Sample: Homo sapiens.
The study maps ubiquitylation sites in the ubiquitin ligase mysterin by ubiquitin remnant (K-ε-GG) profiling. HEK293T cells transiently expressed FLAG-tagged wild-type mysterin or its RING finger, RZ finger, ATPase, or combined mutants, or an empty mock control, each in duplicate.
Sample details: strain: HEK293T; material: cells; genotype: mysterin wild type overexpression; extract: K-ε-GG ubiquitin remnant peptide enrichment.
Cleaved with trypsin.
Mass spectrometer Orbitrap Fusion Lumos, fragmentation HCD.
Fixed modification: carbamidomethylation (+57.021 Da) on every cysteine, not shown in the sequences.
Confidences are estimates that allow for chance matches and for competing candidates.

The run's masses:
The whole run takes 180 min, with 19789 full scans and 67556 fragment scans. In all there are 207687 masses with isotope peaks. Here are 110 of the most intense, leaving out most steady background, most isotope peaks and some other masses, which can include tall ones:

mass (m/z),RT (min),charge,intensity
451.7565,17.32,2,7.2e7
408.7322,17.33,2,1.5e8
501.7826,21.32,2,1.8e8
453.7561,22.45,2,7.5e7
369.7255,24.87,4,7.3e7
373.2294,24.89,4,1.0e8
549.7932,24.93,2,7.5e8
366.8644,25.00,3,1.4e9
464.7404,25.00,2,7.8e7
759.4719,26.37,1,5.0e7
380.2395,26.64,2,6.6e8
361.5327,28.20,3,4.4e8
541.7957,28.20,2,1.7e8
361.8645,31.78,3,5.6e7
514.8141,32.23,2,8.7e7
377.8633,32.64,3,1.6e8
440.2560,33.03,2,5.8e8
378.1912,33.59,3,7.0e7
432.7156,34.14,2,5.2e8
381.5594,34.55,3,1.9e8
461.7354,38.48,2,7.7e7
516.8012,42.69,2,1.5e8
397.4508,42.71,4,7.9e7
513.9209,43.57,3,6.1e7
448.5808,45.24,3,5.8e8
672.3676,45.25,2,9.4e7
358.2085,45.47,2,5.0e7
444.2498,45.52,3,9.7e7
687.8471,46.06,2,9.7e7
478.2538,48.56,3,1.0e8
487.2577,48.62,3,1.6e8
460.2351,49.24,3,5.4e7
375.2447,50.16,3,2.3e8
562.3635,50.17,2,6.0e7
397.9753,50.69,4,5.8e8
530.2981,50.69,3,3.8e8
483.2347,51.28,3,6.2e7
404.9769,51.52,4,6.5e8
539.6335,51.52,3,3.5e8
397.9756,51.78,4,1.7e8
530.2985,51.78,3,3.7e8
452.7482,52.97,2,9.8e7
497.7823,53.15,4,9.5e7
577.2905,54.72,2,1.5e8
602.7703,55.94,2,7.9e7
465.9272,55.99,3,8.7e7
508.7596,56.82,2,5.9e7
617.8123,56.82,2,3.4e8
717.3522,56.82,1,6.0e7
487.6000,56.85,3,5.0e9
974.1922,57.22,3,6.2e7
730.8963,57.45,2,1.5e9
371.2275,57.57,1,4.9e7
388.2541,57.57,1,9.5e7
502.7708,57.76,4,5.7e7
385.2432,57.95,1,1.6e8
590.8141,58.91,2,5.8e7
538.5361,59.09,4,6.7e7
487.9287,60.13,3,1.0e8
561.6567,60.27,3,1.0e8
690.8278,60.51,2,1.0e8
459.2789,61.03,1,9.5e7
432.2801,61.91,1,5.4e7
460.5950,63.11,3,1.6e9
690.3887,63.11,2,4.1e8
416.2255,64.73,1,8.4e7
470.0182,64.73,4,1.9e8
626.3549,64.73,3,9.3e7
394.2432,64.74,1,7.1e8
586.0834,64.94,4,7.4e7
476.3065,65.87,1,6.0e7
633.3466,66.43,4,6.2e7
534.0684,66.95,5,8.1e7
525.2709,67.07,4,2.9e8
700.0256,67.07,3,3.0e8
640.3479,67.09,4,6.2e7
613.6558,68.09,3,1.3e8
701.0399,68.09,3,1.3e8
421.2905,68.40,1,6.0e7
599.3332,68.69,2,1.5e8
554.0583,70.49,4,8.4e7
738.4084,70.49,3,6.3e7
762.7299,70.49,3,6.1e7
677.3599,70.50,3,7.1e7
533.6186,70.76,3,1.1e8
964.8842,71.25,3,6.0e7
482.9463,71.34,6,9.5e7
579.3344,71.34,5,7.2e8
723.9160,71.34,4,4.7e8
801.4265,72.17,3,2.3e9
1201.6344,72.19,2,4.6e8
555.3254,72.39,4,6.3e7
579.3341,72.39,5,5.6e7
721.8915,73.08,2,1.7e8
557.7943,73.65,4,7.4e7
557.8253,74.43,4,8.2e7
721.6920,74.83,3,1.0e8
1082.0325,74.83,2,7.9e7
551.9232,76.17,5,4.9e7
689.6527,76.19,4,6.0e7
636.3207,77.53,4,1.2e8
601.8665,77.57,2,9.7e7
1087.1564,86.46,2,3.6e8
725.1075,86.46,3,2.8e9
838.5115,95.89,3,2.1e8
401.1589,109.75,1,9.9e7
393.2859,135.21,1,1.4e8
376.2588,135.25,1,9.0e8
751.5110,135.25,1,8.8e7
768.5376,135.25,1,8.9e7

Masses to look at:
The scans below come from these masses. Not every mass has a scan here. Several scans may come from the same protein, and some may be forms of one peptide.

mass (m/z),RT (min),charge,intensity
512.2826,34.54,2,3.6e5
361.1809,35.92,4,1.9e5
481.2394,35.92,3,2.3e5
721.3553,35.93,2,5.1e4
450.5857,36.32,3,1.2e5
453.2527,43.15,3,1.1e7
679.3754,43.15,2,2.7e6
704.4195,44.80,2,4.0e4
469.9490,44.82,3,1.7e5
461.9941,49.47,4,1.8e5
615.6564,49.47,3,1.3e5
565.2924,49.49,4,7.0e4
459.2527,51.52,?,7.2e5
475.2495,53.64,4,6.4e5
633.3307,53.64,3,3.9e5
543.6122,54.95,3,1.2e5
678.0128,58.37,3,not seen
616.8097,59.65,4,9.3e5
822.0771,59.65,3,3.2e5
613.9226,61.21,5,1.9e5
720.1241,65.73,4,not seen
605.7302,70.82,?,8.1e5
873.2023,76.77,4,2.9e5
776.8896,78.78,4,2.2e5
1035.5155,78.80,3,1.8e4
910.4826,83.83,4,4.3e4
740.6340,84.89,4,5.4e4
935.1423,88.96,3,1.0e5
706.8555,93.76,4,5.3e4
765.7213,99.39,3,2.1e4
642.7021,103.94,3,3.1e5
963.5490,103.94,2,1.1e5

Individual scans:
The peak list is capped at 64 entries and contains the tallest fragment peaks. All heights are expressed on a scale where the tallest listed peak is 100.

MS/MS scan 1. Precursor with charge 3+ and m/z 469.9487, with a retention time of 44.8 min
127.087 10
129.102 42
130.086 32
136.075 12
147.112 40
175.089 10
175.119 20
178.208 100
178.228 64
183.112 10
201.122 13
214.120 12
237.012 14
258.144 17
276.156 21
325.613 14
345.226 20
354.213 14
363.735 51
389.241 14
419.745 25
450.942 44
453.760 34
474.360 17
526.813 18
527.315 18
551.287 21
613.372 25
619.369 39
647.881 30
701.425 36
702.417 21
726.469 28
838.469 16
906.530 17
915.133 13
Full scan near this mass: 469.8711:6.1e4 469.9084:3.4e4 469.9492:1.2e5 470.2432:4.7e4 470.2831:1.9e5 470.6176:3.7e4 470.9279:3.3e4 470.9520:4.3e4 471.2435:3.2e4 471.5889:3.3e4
Peak labels:
129.102 → y1-18
147.112 → y1
701.425 → y6
453.760 → b7(2+)
130.086 → y1-17
647.881 → y10(2+)
419.745 → y7(2+)
276.156 → y2
527.315 → y9(2+) 13C
526.813 → y9(2+)
258.144 → y2-18
906.530 → b7
838.469 → y7
354.213 → b5(2+)
389.241 → y3
First choice: IK(gg)TLHAQIIEK
Estimated confidence: 0.99
Other contenders: -
Protein: Angiomotin (AMOT, Q4VCS5)

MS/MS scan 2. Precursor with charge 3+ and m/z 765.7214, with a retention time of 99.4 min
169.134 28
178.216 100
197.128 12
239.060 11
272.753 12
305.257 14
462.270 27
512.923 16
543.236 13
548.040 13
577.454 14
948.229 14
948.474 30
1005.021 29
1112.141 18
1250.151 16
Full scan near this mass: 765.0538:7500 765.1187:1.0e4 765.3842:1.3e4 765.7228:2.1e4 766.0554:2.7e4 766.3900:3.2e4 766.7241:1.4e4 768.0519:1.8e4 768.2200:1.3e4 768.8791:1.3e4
Peak labels:
948.474 → y8
1005.021 → y16(2+)
462.270 → y4
First choice: (ac)-MIPVAEFK(gg)QFTEQQPAFK
Estimated confidence: 0.60
Other contenders: -
Protein: Volume-regulated anion channel subunit LRRC8E (LRRC8E, Q6NSJ5), if the peptide is right

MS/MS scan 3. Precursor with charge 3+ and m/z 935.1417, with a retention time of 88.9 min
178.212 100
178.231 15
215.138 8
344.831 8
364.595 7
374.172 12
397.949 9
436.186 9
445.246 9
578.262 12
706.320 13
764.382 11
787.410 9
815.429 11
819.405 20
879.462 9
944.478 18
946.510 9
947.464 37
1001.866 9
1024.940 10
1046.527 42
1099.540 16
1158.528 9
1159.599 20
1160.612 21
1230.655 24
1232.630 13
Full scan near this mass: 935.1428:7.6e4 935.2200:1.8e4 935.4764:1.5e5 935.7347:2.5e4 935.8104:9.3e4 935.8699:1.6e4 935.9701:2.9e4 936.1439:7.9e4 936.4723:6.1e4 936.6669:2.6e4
Peak labels:
1046.527 → y9
947.464 → y8
1230.655 → y11
819.405 → y7
944.478 → b8
706.320 → y6
374.172 → b3
578.262 → y5
815.429 → b7
879.462 → b14(2+)
436.186 → y3
First choice: (pyro)-QVYVDKVEK(gg)MQQALVQLQAACEK
Estimated confidence: 0.98
Other contenders: -
Protein: Angiomotin (AMOT, Q4VCS5)

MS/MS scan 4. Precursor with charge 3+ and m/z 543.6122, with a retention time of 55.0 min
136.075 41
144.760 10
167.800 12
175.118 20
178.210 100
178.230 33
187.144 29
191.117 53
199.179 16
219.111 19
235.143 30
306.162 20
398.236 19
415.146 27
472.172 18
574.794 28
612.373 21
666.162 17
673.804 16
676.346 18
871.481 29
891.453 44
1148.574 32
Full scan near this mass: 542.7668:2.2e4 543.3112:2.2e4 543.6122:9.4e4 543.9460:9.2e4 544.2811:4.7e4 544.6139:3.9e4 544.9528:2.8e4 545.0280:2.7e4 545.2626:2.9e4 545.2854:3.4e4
Peak labels:
191.117 → a2
891.453 → y6
136.075 → immonium Y
1148.574 → y9
574.794 → y9(2+)
175.118 → y1
306.162 → y2
219.111 → b2
676.346 → y4
First choice: AFYVTGVTNQK(gg)MR
Estimated confidence: 0.99
Other contenders: -
Protein: Angiomotin (AMOT, Q4VCS5)

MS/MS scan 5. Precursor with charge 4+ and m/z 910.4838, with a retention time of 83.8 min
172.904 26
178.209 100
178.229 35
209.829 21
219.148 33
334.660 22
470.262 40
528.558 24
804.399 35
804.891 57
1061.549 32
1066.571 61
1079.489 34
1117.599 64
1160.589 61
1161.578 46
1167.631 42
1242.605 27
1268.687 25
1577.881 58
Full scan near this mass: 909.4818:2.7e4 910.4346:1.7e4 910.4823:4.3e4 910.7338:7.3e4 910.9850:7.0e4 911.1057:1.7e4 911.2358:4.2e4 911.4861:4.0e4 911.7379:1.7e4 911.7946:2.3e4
Peak labels:
1066.571 → y17(2+)
1160.589 → b11
1577.881 → y12
470.262 → y4
First choice: TLLPHDPTADVFVTPAEEKPIEIQWVK(gg)PEPK
Estimated confidence: 0.45
Other contenders: TLLPHDPTADVFVTPAEEK(gg)PIEIQWVKPEPK - 0.10
These differ only in where the modification sits.
Protein: Ribosome biogenesis protein BRX1 homolog (BRIX1, Q8TDN6), if the peptide is right

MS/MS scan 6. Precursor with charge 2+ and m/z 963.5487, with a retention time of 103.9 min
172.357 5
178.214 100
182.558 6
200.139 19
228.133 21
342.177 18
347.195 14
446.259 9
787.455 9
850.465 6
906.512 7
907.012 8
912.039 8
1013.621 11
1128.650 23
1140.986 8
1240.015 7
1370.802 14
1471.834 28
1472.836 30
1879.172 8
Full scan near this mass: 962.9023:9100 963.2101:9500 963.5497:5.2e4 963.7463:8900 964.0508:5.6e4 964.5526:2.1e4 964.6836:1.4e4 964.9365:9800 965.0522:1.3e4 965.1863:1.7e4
Peak labels:
1472.836 → y12 13C
1471.834 → y12
1128.650 → y10
228.133 → b2
200.139 → a2
342.177 → b3
347.195 → y3
1370.802 → y11
1013.621 → y9
787.455 → y7
446.259 → y4
First choice: NINITK(gg)DLLDLLVEAK
Estimated confidence: 0.99
Other contenders: -
Protein: ATP-dependent RNA helicase DDX3X (DDX3X, O00571)

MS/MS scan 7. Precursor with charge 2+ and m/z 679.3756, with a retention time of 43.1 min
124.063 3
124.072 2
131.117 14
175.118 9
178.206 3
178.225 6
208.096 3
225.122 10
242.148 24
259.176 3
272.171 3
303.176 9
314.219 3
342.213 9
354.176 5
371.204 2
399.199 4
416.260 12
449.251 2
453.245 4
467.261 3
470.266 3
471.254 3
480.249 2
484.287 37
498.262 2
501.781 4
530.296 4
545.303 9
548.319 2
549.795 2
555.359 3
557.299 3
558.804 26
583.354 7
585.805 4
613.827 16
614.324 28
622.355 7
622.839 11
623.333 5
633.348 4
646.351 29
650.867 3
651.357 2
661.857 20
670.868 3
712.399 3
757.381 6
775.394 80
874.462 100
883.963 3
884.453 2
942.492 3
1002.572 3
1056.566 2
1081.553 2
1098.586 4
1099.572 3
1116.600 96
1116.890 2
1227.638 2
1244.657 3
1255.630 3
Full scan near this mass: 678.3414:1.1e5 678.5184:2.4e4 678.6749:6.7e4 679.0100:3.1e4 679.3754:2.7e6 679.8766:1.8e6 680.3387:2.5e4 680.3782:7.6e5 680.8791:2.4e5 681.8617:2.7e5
Peak labels:
874.462 → y7
1116.600 → y8
775.394 → y6
484.287 → b3
646.351 → y5
614.324 → y9-17(2+)
558.804 → y8(2+)
242.148 → b2
613.827 → y9-18(2+)
416.260 → y3
225.122 → b2-17
303.176 → y2
175.118 → y1
545.303 → y4
342.213 → int(K(gg)V)
583.354 → b4
757.381 → y6-18
453.245 → int(K(gg)VE-18)
1098.586 → y8-18
555.359 → a4
467.261 → b3-17
471.254 → int(K(gg)VE)
314.219 → int(K(gg)V-28)
942.492 → b7
670.868 → p-17(2+)
712.399 → b5
1244.657 → y9
1099.572 → y8-17
549.795 → y8-18(2+)
1227.638 → y9-17
371.204 → int(QK(gg))
First choice: LQK(gg)VETEIQR
Estimated confidence: 0.99
Other contenders: -
Protein: Angiomotin (AMOT, Q4VCS5)

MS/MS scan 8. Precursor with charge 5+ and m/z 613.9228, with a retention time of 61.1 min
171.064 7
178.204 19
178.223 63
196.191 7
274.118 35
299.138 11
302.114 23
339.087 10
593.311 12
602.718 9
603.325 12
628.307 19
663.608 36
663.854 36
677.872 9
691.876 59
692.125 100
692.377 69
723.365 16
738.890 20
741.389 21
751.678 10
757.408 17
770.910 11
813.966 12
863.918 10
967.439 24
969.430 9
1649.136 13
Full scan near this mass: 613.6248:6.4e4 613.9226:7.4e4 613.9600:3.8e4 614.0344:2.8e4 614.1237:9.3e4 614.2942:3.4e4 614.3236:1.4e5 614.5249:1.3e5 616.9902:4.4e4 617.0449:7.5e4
Peak labels: no ion series assigned
First choice: unidentified

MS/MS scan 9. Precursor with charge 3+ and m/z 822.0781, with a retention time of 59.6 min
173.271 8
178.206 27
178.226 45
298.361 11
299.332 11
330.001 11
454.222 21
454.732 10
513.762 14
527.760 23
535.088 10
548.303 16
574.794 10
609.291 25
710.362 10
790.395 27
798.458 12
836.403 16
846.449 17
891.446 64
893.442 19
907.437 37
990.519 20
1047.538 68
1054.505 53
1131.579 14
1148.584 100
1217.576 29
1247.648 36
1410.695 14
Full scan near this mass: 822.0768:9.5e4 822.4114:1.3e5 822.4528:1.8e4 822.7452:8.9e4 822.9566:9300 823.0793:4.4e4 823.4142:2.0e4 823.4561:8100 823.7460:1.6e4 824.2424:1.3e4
Relative to scan 4, the neutral mass is about 835.40 Da heavier. The peaks in common include that scan's y6, y9 and y9(2+). Shifted by that mass: that scan's b2 to 1054.505 (b11 here).
Peak labels:
1148.584 → y9
1047.538 → y8
891.446 → y6
1054.505 → b11
907.437 → b10
1247.648 → y10
1217.576 → b12
790.395 → y5
609.291 → b12(2+)
527.760 → b11(2+)
454.222 → b10(2+)
990.519 → y7
836.403 → b9
548.303 → y3
1410.695 → y11
574.794 → y9(2+)
First choice: GQQHASVGAAFYVTGVTNQK(gg)MR
Estimated confidence: 0.90
Other contenders: -
Protein: Angiomotin (AMOT, Q4VCS5)

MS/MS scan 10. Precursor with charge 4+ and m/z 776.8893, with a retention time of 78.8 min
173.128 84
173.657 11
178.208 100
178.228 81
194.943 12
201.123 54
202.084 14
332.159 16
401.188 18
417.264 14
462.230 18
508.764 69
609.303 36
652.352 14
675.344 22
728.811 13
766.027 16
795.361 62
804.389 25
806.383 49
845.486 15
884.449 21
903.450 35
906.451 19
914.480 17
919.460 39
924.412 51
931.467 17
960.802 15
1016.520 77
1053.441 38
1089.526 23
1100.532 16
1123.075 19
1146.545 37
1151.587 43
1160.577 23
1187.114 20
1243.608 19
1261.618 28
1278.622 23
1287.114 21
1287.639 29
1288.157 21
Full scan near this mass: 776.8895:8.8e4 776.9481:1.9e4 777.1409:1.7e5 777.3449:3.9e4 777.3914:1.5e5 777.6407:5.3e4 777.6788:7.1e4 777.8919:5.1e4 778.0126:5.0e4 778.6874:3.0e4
Peak labels:
173.128 → a2
1016.520 → y7
508.764 → y7(2+)
201.123 → b2
806.383 → y5
919.460 → y6
1261.618 → y10
804.389 → b8
1160.577 → y9
1278.622 → y24-17(2+)
675.344 → y4
1287.114 → y24(2+)
1243.608 → y23(2+)
401.188 → b4-18
332.159 → b3
1100.532 → b12-18
417.264 → y2
202.084 → int(SN)
First choice: SLMSISNAGSGLLSHSSTLTGSPIMEEK(gg)R
Estimated confidence: 0.90
Other contenders: -
Protein: Angiomotin (AMOT, Q4VCS5)
Likely interfering peptide: AFVHWYVGEGMEEGEFSEAR (3+, m/z 777.34): y4 462.230, y5 609.303, y7 795.361, b7 903.450, y8 924.412, y9 1053.441

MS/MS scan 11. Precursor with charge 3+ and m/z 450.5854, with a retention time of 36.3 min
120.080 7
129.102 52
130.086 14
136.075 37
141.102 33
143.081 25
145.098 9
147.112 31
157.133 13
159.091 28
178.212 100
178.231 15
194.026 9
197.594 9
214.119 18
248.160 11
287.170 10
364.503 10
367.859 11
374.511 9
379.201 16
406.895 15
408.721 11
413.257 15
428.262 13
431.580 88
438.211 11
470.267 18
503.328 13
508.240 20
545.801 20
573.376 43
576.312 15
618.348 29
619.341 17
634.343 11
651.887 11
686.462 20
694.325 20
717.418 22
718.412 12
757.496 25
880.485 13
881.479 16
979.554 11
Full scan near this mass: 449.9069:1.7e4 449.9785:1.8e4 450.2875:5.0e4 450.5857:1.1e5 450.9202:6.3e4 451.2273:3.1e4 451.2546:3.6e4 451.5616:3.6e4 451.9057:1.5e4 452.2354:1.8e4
Peak labels:
129.102 → y1-18
136.075 → immonium Y
147.112 → y1
618.348 → y5
717.418 → y6
545.801 → y9-17(2+)
470.267 → b3
130.086 → y1-17
880.485 → y7
503.328 → y4
979.554 → y8
First choice: K(gg)QVYVDKVEK
Estimated confidence: 0.99
Other contenders: -
Protein: Angiomotin (AMOT, Q4VCS5)

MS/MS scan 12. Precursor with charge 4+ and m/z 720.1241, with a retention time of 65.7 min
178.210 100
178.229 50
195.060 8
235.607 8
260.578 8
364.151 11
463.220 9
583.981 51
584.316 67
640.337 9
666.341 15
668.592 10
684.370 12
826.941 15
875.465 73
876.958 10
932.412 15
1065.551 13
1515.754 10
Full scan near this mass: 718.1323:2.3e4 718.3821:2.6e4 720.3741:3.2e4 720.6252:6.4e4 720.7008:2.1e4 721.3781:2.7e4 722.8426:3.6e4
Peak labels:
875.465 → y16(2+)
584.316 → y16(3+) 13C
583.981 → y16(3+)
826.941 → y15(2+)
684.370 → y12(2+)
364.151 → b3
463.220 → b4
First choice: AEYVPSTPSPVPPSTPLLSAHSK(gg)TGSR
Estimated confidence: 0.60
Other contenders: -
Protein: Angiomotin (AMOT, Q4VCS5), if the peptide is right

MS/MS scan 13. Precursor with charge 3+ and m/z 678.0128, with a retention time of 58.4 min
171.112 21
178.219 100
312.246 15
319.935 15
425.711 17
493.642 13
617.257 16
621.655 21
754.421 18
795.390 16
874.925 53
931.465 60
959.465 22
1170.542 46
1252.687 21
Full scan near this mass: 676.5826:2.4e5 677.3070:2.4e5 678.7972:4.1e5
Peak labels:
931.465 → y15(2+)
874.925 → y14(2+)
1170.542 → y10
171.112 → b2
795.390 → y7
First choice: AVIK(gg)AQHPDYSFGELSR
Estimated confidence: 0.90
Other contenders: -
Protein: Protein polybromo-1 (PBRM1, Q86U86)

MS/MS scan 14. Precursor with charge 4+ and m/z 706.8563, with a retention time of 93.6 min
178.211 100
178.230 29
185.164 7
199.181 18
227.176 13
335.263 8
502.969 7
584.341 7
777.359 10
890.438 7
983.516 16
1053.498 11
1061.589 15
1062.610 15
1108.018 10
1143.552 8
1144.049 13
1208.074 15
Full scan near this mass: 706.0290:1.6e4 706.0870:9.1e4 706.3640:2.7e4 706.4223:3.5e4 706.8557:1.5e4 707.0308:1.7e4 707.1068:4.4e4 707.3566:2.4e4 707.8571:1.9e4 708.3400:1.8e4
Peak labels:
199.181 → a2
227.176 → b2
1053.498 → y8
777.359 → y6
890.438 → y7
First choice: ILALEADMTKWEQK(gg)YLEENVMR
Estimated confidence: 0.30
Other contenders: ILALEADMTK(gg)WEQKYLEENVMR - 0.30
These differ only in where the modification sits.
Protein: Angiomotin (AMOT, Q4VCS5), if the peptide is right

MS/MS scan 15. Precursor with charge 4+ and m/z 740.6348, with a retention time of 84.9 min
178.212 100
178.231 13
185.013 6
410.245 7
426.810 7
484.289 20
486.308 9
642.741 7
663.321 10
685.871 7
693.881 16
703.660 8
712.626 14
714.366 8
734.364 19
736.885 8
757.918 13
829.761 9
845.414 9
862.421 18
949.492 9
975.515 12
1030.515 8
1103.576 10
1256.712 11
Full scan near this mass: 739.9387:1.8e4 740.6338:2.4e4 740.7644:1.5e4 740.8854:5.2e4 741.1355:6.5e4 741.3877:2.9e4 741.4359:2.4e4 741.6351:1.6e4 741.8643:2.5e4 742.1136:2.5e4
Peak labels:
734.364 → y6
862.421 → y7
693.881 → y12(2+)
757.918 → y13(2+)
975.515 → y8
663.321 → y5
1103.576 → y9
829.761 → y20(3+)
714.366 → b11-18(2+)
First choice: (pyro)-QVYVDK(gg)VEKMQQALVQLQAACEKR
Estimated confidence: 0.45
Other contenders: (pyro)-QVYVDKVEK(gg)MQQALVQLQAACEKR - 0.45
These differ only in where the modification sits.
Protein: Angiomotin (AMOT, Q4VCS5)

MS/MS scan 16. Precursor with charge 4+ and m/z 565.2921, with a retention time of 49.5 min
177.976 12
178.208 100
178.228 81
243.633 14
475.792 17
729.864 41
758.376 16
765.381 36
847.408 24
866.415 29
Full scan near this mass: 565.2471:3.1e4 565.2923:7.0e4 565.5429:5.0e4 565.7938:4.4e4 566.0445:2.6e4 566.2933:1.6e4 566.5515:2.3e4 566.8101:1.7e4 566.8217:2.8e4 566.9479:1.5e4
Peak labels:
729.864 → y14(2+)
765.381 → y15(2+)
866.415 → y17(2+)
847.408 → y8
758.376 → y7-18
First choice: AAATIVAMAGTGPGK(gg)AGEGEKEK
Estimated confidence: 0.50
Other contenders: AAATIVAMAGTGPGKAGEGEK(gg)EK - 0.05
These differ only in where the modification sits.
Protein: Volume-regulated anion channel subunit LRRC8E (LRRC8E, Q6NSJ5), if the peptide is right

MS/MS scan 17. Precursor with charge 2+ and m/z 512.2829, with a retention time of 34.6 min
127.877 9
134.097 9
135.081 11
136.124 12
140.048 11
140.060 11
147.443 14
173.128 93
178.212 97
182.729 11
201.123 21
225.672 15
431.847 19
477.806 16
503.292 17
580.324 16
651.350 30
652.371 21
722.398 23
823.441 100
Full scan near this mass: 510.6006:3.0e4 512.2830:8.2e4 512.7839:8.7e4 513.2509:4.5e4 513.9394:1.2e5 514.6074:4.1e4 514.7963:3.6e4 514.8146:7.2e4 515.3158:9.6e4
Peak labels:
823.441 → y6
173.128 → a2
651.350 → y4
722.398 → y5
201.123 → b2
580.324 → y3
First choice: SITAAK(gg)YR
Estimated confidence: 0.99
Other contenders: -
Protein: Ribosome biogenesis protein BRX1 homolog (BRIX1, Q8TDN6)

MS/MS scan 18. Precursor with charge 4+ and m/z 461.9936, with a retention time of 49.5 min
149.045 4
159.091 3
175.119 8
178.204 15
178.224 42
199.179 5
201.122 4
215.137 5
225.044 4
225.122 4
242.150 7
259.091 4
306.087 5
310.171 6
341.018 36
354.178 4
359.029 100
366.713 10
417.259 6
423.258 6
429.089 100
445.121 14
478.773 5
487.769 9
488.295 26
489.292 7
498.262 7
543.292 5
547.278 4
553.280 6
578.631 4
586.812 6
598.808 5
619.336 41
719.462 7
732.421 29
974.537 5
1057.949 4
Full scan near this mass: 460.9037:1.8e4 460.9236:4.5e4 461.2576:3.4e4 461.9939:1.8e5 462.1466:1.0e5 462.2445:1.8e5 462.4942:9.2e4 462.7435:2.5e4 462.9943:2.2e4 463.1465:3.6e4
Peak labels:
619.336 → y5
732.421 → y6
488.295 → y4
366.713 → y6(2+)
175.119 → y1
242.150 → b2
310.171 → y5(2+)
417.259 → y3
423.258 → y7(2+)
974.537 → y8
543.292 → y9-18(2+)
478.773 → y8-18(2+)
225.122 → b2-17
First choice: IQK(gg)EEEEILMANKR
Estimated confidence: 0.99
Other contenders: -
Protein: Angiomotin (AMOT, Q4VCS5)

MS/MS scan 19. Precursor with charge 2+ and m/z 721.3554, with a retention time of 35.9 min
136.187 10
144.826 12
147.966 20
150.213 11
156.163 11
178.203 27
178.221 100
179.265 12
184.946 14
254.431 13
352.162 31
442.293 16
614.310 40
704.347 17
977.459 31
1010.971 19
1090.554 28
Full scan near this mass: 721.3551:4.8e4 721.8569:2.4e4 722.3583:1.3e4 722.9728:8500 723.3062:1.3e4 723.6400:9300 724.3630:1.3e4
Peak labels:
614.310 → y9(2+)
352.162 → b3
977.459 → y7
1090.554 → y8
First choice: DVHLSK(gg)EQESR
Estimated confidence: 0.90
Other contenders: -
Protein: Protein polybromo-1 (PBRM1, Q86U86)

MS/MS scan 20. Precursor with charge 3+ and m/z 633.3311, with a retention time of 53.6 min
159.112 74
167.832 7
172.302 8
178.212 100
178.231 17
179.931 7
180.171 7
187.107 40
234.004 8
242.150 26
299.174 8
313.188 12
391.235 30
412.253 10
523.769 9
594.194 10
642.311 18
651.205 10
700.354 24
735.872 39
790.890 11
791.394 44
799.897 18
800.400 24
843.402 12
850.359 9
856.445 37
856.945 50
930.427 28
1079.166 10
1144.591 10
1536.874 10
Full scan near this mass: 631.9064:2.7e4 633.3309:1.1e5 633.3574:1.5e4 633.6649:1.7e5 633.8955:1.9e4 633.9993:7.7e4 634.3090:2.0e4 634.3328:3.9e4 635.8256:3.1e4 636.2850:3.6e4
Peak labels:
159.112 → a2
856.945 → y14(2+) 13C
791.394 → y13-17(2+)
187.107 → b2
735.872 → y12(2+)
856.445 → y14(2+)
391.235 → y3
930.427 → y8
242.150 → int(IQ)
800.400 → y13(2+) 13C
700.354 → y11(2+)
642.311 → y10-17(2+)
799.897 → y13(2+)
843.402 → y7
313.188 → int(IQA)
790.890 → y13-18(2+)
412.253 → int(VIQA)
299.174 → int(QAV)
First choice: SVIQAVQK(gg)SEEGHPFK
Estimated confidence: 0.90
Other contenders: -
Protein: Reticulon-3 (RTN3, O95197)

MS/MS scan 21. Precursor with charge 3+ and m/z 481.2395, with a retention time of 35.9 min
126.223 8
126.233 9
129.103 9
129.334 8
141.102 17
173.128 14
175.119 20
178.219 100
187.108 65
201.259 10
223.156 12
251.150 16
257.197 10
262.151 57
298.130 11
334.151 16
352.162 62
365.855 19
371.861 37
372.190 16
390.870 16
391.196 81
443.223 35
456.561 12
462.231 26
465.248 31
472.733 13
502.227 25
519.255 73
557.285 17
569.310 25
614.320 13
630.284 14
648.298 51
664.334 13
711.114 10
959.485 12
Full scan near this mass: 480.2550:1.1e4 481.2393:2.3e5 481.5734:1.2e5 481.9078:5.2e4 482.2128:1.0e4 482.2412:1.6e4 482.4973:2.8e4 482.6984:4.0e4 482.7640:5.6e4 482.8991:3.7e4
Peak labels:
391.196 → y3
519.255 → y4
187.108 → a2
352.162 → b3
262.151 → y2
648.298 → y5
465.248 → b4
462.231 → b7(2+)
502.227 → y4-17
175.119 → y1
372.190 → int(K(gg)E)
251.150 → int(HL)
334.151 → b3-18
630.284 → y5-18
223.156 → int(HL-28)
First choice: DVHLSK(gg)EQESR
Estimated confidence: 0.99
Other contenders: -
Protein: Protein polybromo-1 (PBRM1, Q86U86)

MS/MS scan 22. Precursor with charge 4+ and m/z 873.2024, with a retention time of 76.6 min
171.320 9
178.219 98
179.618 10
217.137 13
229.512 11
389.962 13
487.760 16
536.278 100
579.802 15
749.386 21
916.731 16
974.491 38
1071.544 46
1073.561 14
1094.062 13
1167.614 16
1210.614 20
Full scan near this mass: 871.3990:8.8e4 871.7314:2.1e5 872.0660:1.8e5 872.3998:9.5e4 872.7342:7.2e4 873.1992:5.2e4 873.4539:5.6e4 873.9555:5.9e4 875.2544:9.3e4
Peak labels:
536.278 → y9(2+)
1071.544 → y9
974.491 → y8
749.386 → y6
487.760 → y8(2+)
579.802 → y10(2+)
217.137 → a2
First choice: LMQMSLATSGVK(gg)AHPPVTSAPLSPPQPNDLYK
Estimated confidence: 0.60
Other contenders: -
Protein: Angiomotin (AMOT, Q4VCS5), if the peptide is right

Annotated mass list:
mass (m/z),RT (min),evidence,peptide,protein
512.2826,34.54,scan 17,SITAAK(gg)YR,BRIX1
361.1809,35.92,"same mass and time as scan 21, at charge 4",DVHLSK(gg)EQESR,PBRM1
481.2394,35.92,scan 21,DVHLSK(gg)EQESR,PBRM1
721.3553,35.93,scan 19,DVHLSK(gg)EQESR,PBRM1
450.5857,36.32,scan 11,K(gg)QVYVDKVEK,AMOT
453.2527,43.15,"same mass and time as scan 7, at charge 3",LQK(gg)VETEIQR,AMOT
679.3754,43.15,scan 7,LQK(gg)VETEIQR,AMOT
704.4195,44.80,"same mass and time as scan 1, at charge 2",IK(gg)TLHAQIIEK,AMOT
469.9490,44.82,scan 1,IK(gg)TLHAQIIEK,AMOT
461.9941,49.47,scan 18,IQK(gg)EEEEILMANKR,AMOT
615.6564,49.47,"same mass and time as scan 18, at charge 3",IQK(gg)EEEEILMANKR,AMOT
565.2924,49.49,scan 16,AAATIVAMAGTGPGK(gg)AGEGEKEK (uncertain),"LRRC8E, if the peptide is right"
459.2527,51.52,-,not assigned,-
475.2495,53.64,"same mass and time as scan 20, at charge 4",SVIQAVQK(gg)SEEGHPFK,RTN3
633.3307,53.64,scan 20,SVIQAVQK(gg)SEEGHPFK,RTN3
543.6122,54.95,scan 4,AFYVTGVTNQK(gg)MR,AMOT
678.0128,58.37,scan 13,AVIK(gg)AQHPDYSFGELSR,PBRM1
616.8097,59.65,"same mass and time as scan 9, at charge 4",GQQHASVGAAFYVTGVTNQK(gg)MR,AMOT
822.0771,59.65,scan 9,GQQHASVGAAFYVTGVTNQK(gg)MR,AMOT
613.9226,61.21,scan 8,not assigned,-
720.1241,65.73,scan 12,AEYVPSTPSPVPPSTPLLSAHSK(gg)TGSR (uncertain),"AMOT, if the peptide is right"
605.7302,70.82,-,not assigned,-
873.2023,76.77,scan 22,LMQMSLATSGVK(gg)AHPPVTSAPLSPPQPNDLYK (uncertain),"AMOT, if the peptide is right"
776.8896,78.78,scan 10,SLMSISNAGSGLLSHSSTLTGSPIMEEK(gg)R,AMOT
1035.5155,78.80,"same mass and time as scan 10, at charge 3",SLMSISNAGSGLLSHSSTLTGSPIMEEK(gg)R,AMOT
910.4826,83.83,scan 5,TLLPHDPTADVFVTPAEEKPIEIQWVK(gg)PEPK (only a guess),"BRIX1, if the peptide is right"
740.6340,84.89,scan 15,(pyro)-QVYVDK(gg)VEKMQQALVQLQAACEKR (site uncertain),AMOT
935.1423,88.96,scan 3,(pyro)-QVYVDKVEK(gg)MQQALVQLQAACEK,AMOT
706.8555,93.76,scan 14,ILALEADMTKWEQK(gg)YLEENVMR (only a guess),"AMOT, if the peptide is right"
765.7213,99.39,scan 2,(ac)-MIPVAEFK(gg)QFTEQQPAFK (uncertain),"LRRC8E, if the peptide is right"
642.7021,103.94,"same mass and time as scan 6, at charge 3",NINITK(gg)DLLDLLVEAK,DDX3X
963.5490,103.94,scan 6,NINITK(gg)DLLDLLVEAK,DDX3X

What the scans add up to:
- Scans 1, 3, 4, 7, 9, 10, 11, 15 and 18: 9 peptides of Angiomotin (AMOT, Q4VCS5). These scans cover residues 121-142, 462-471, 596-620, 727-740, 748-758 and 787-815 of its 1084 residues. Scans 12, 14 and 22 may belong here too.
- Scans 13, 19 and 21: 2 peptides of Protein polybromo-1 (PBRM1, Q86U86). These scans cover residues 1395-1411 and 1637-1647 of its 1689 residues.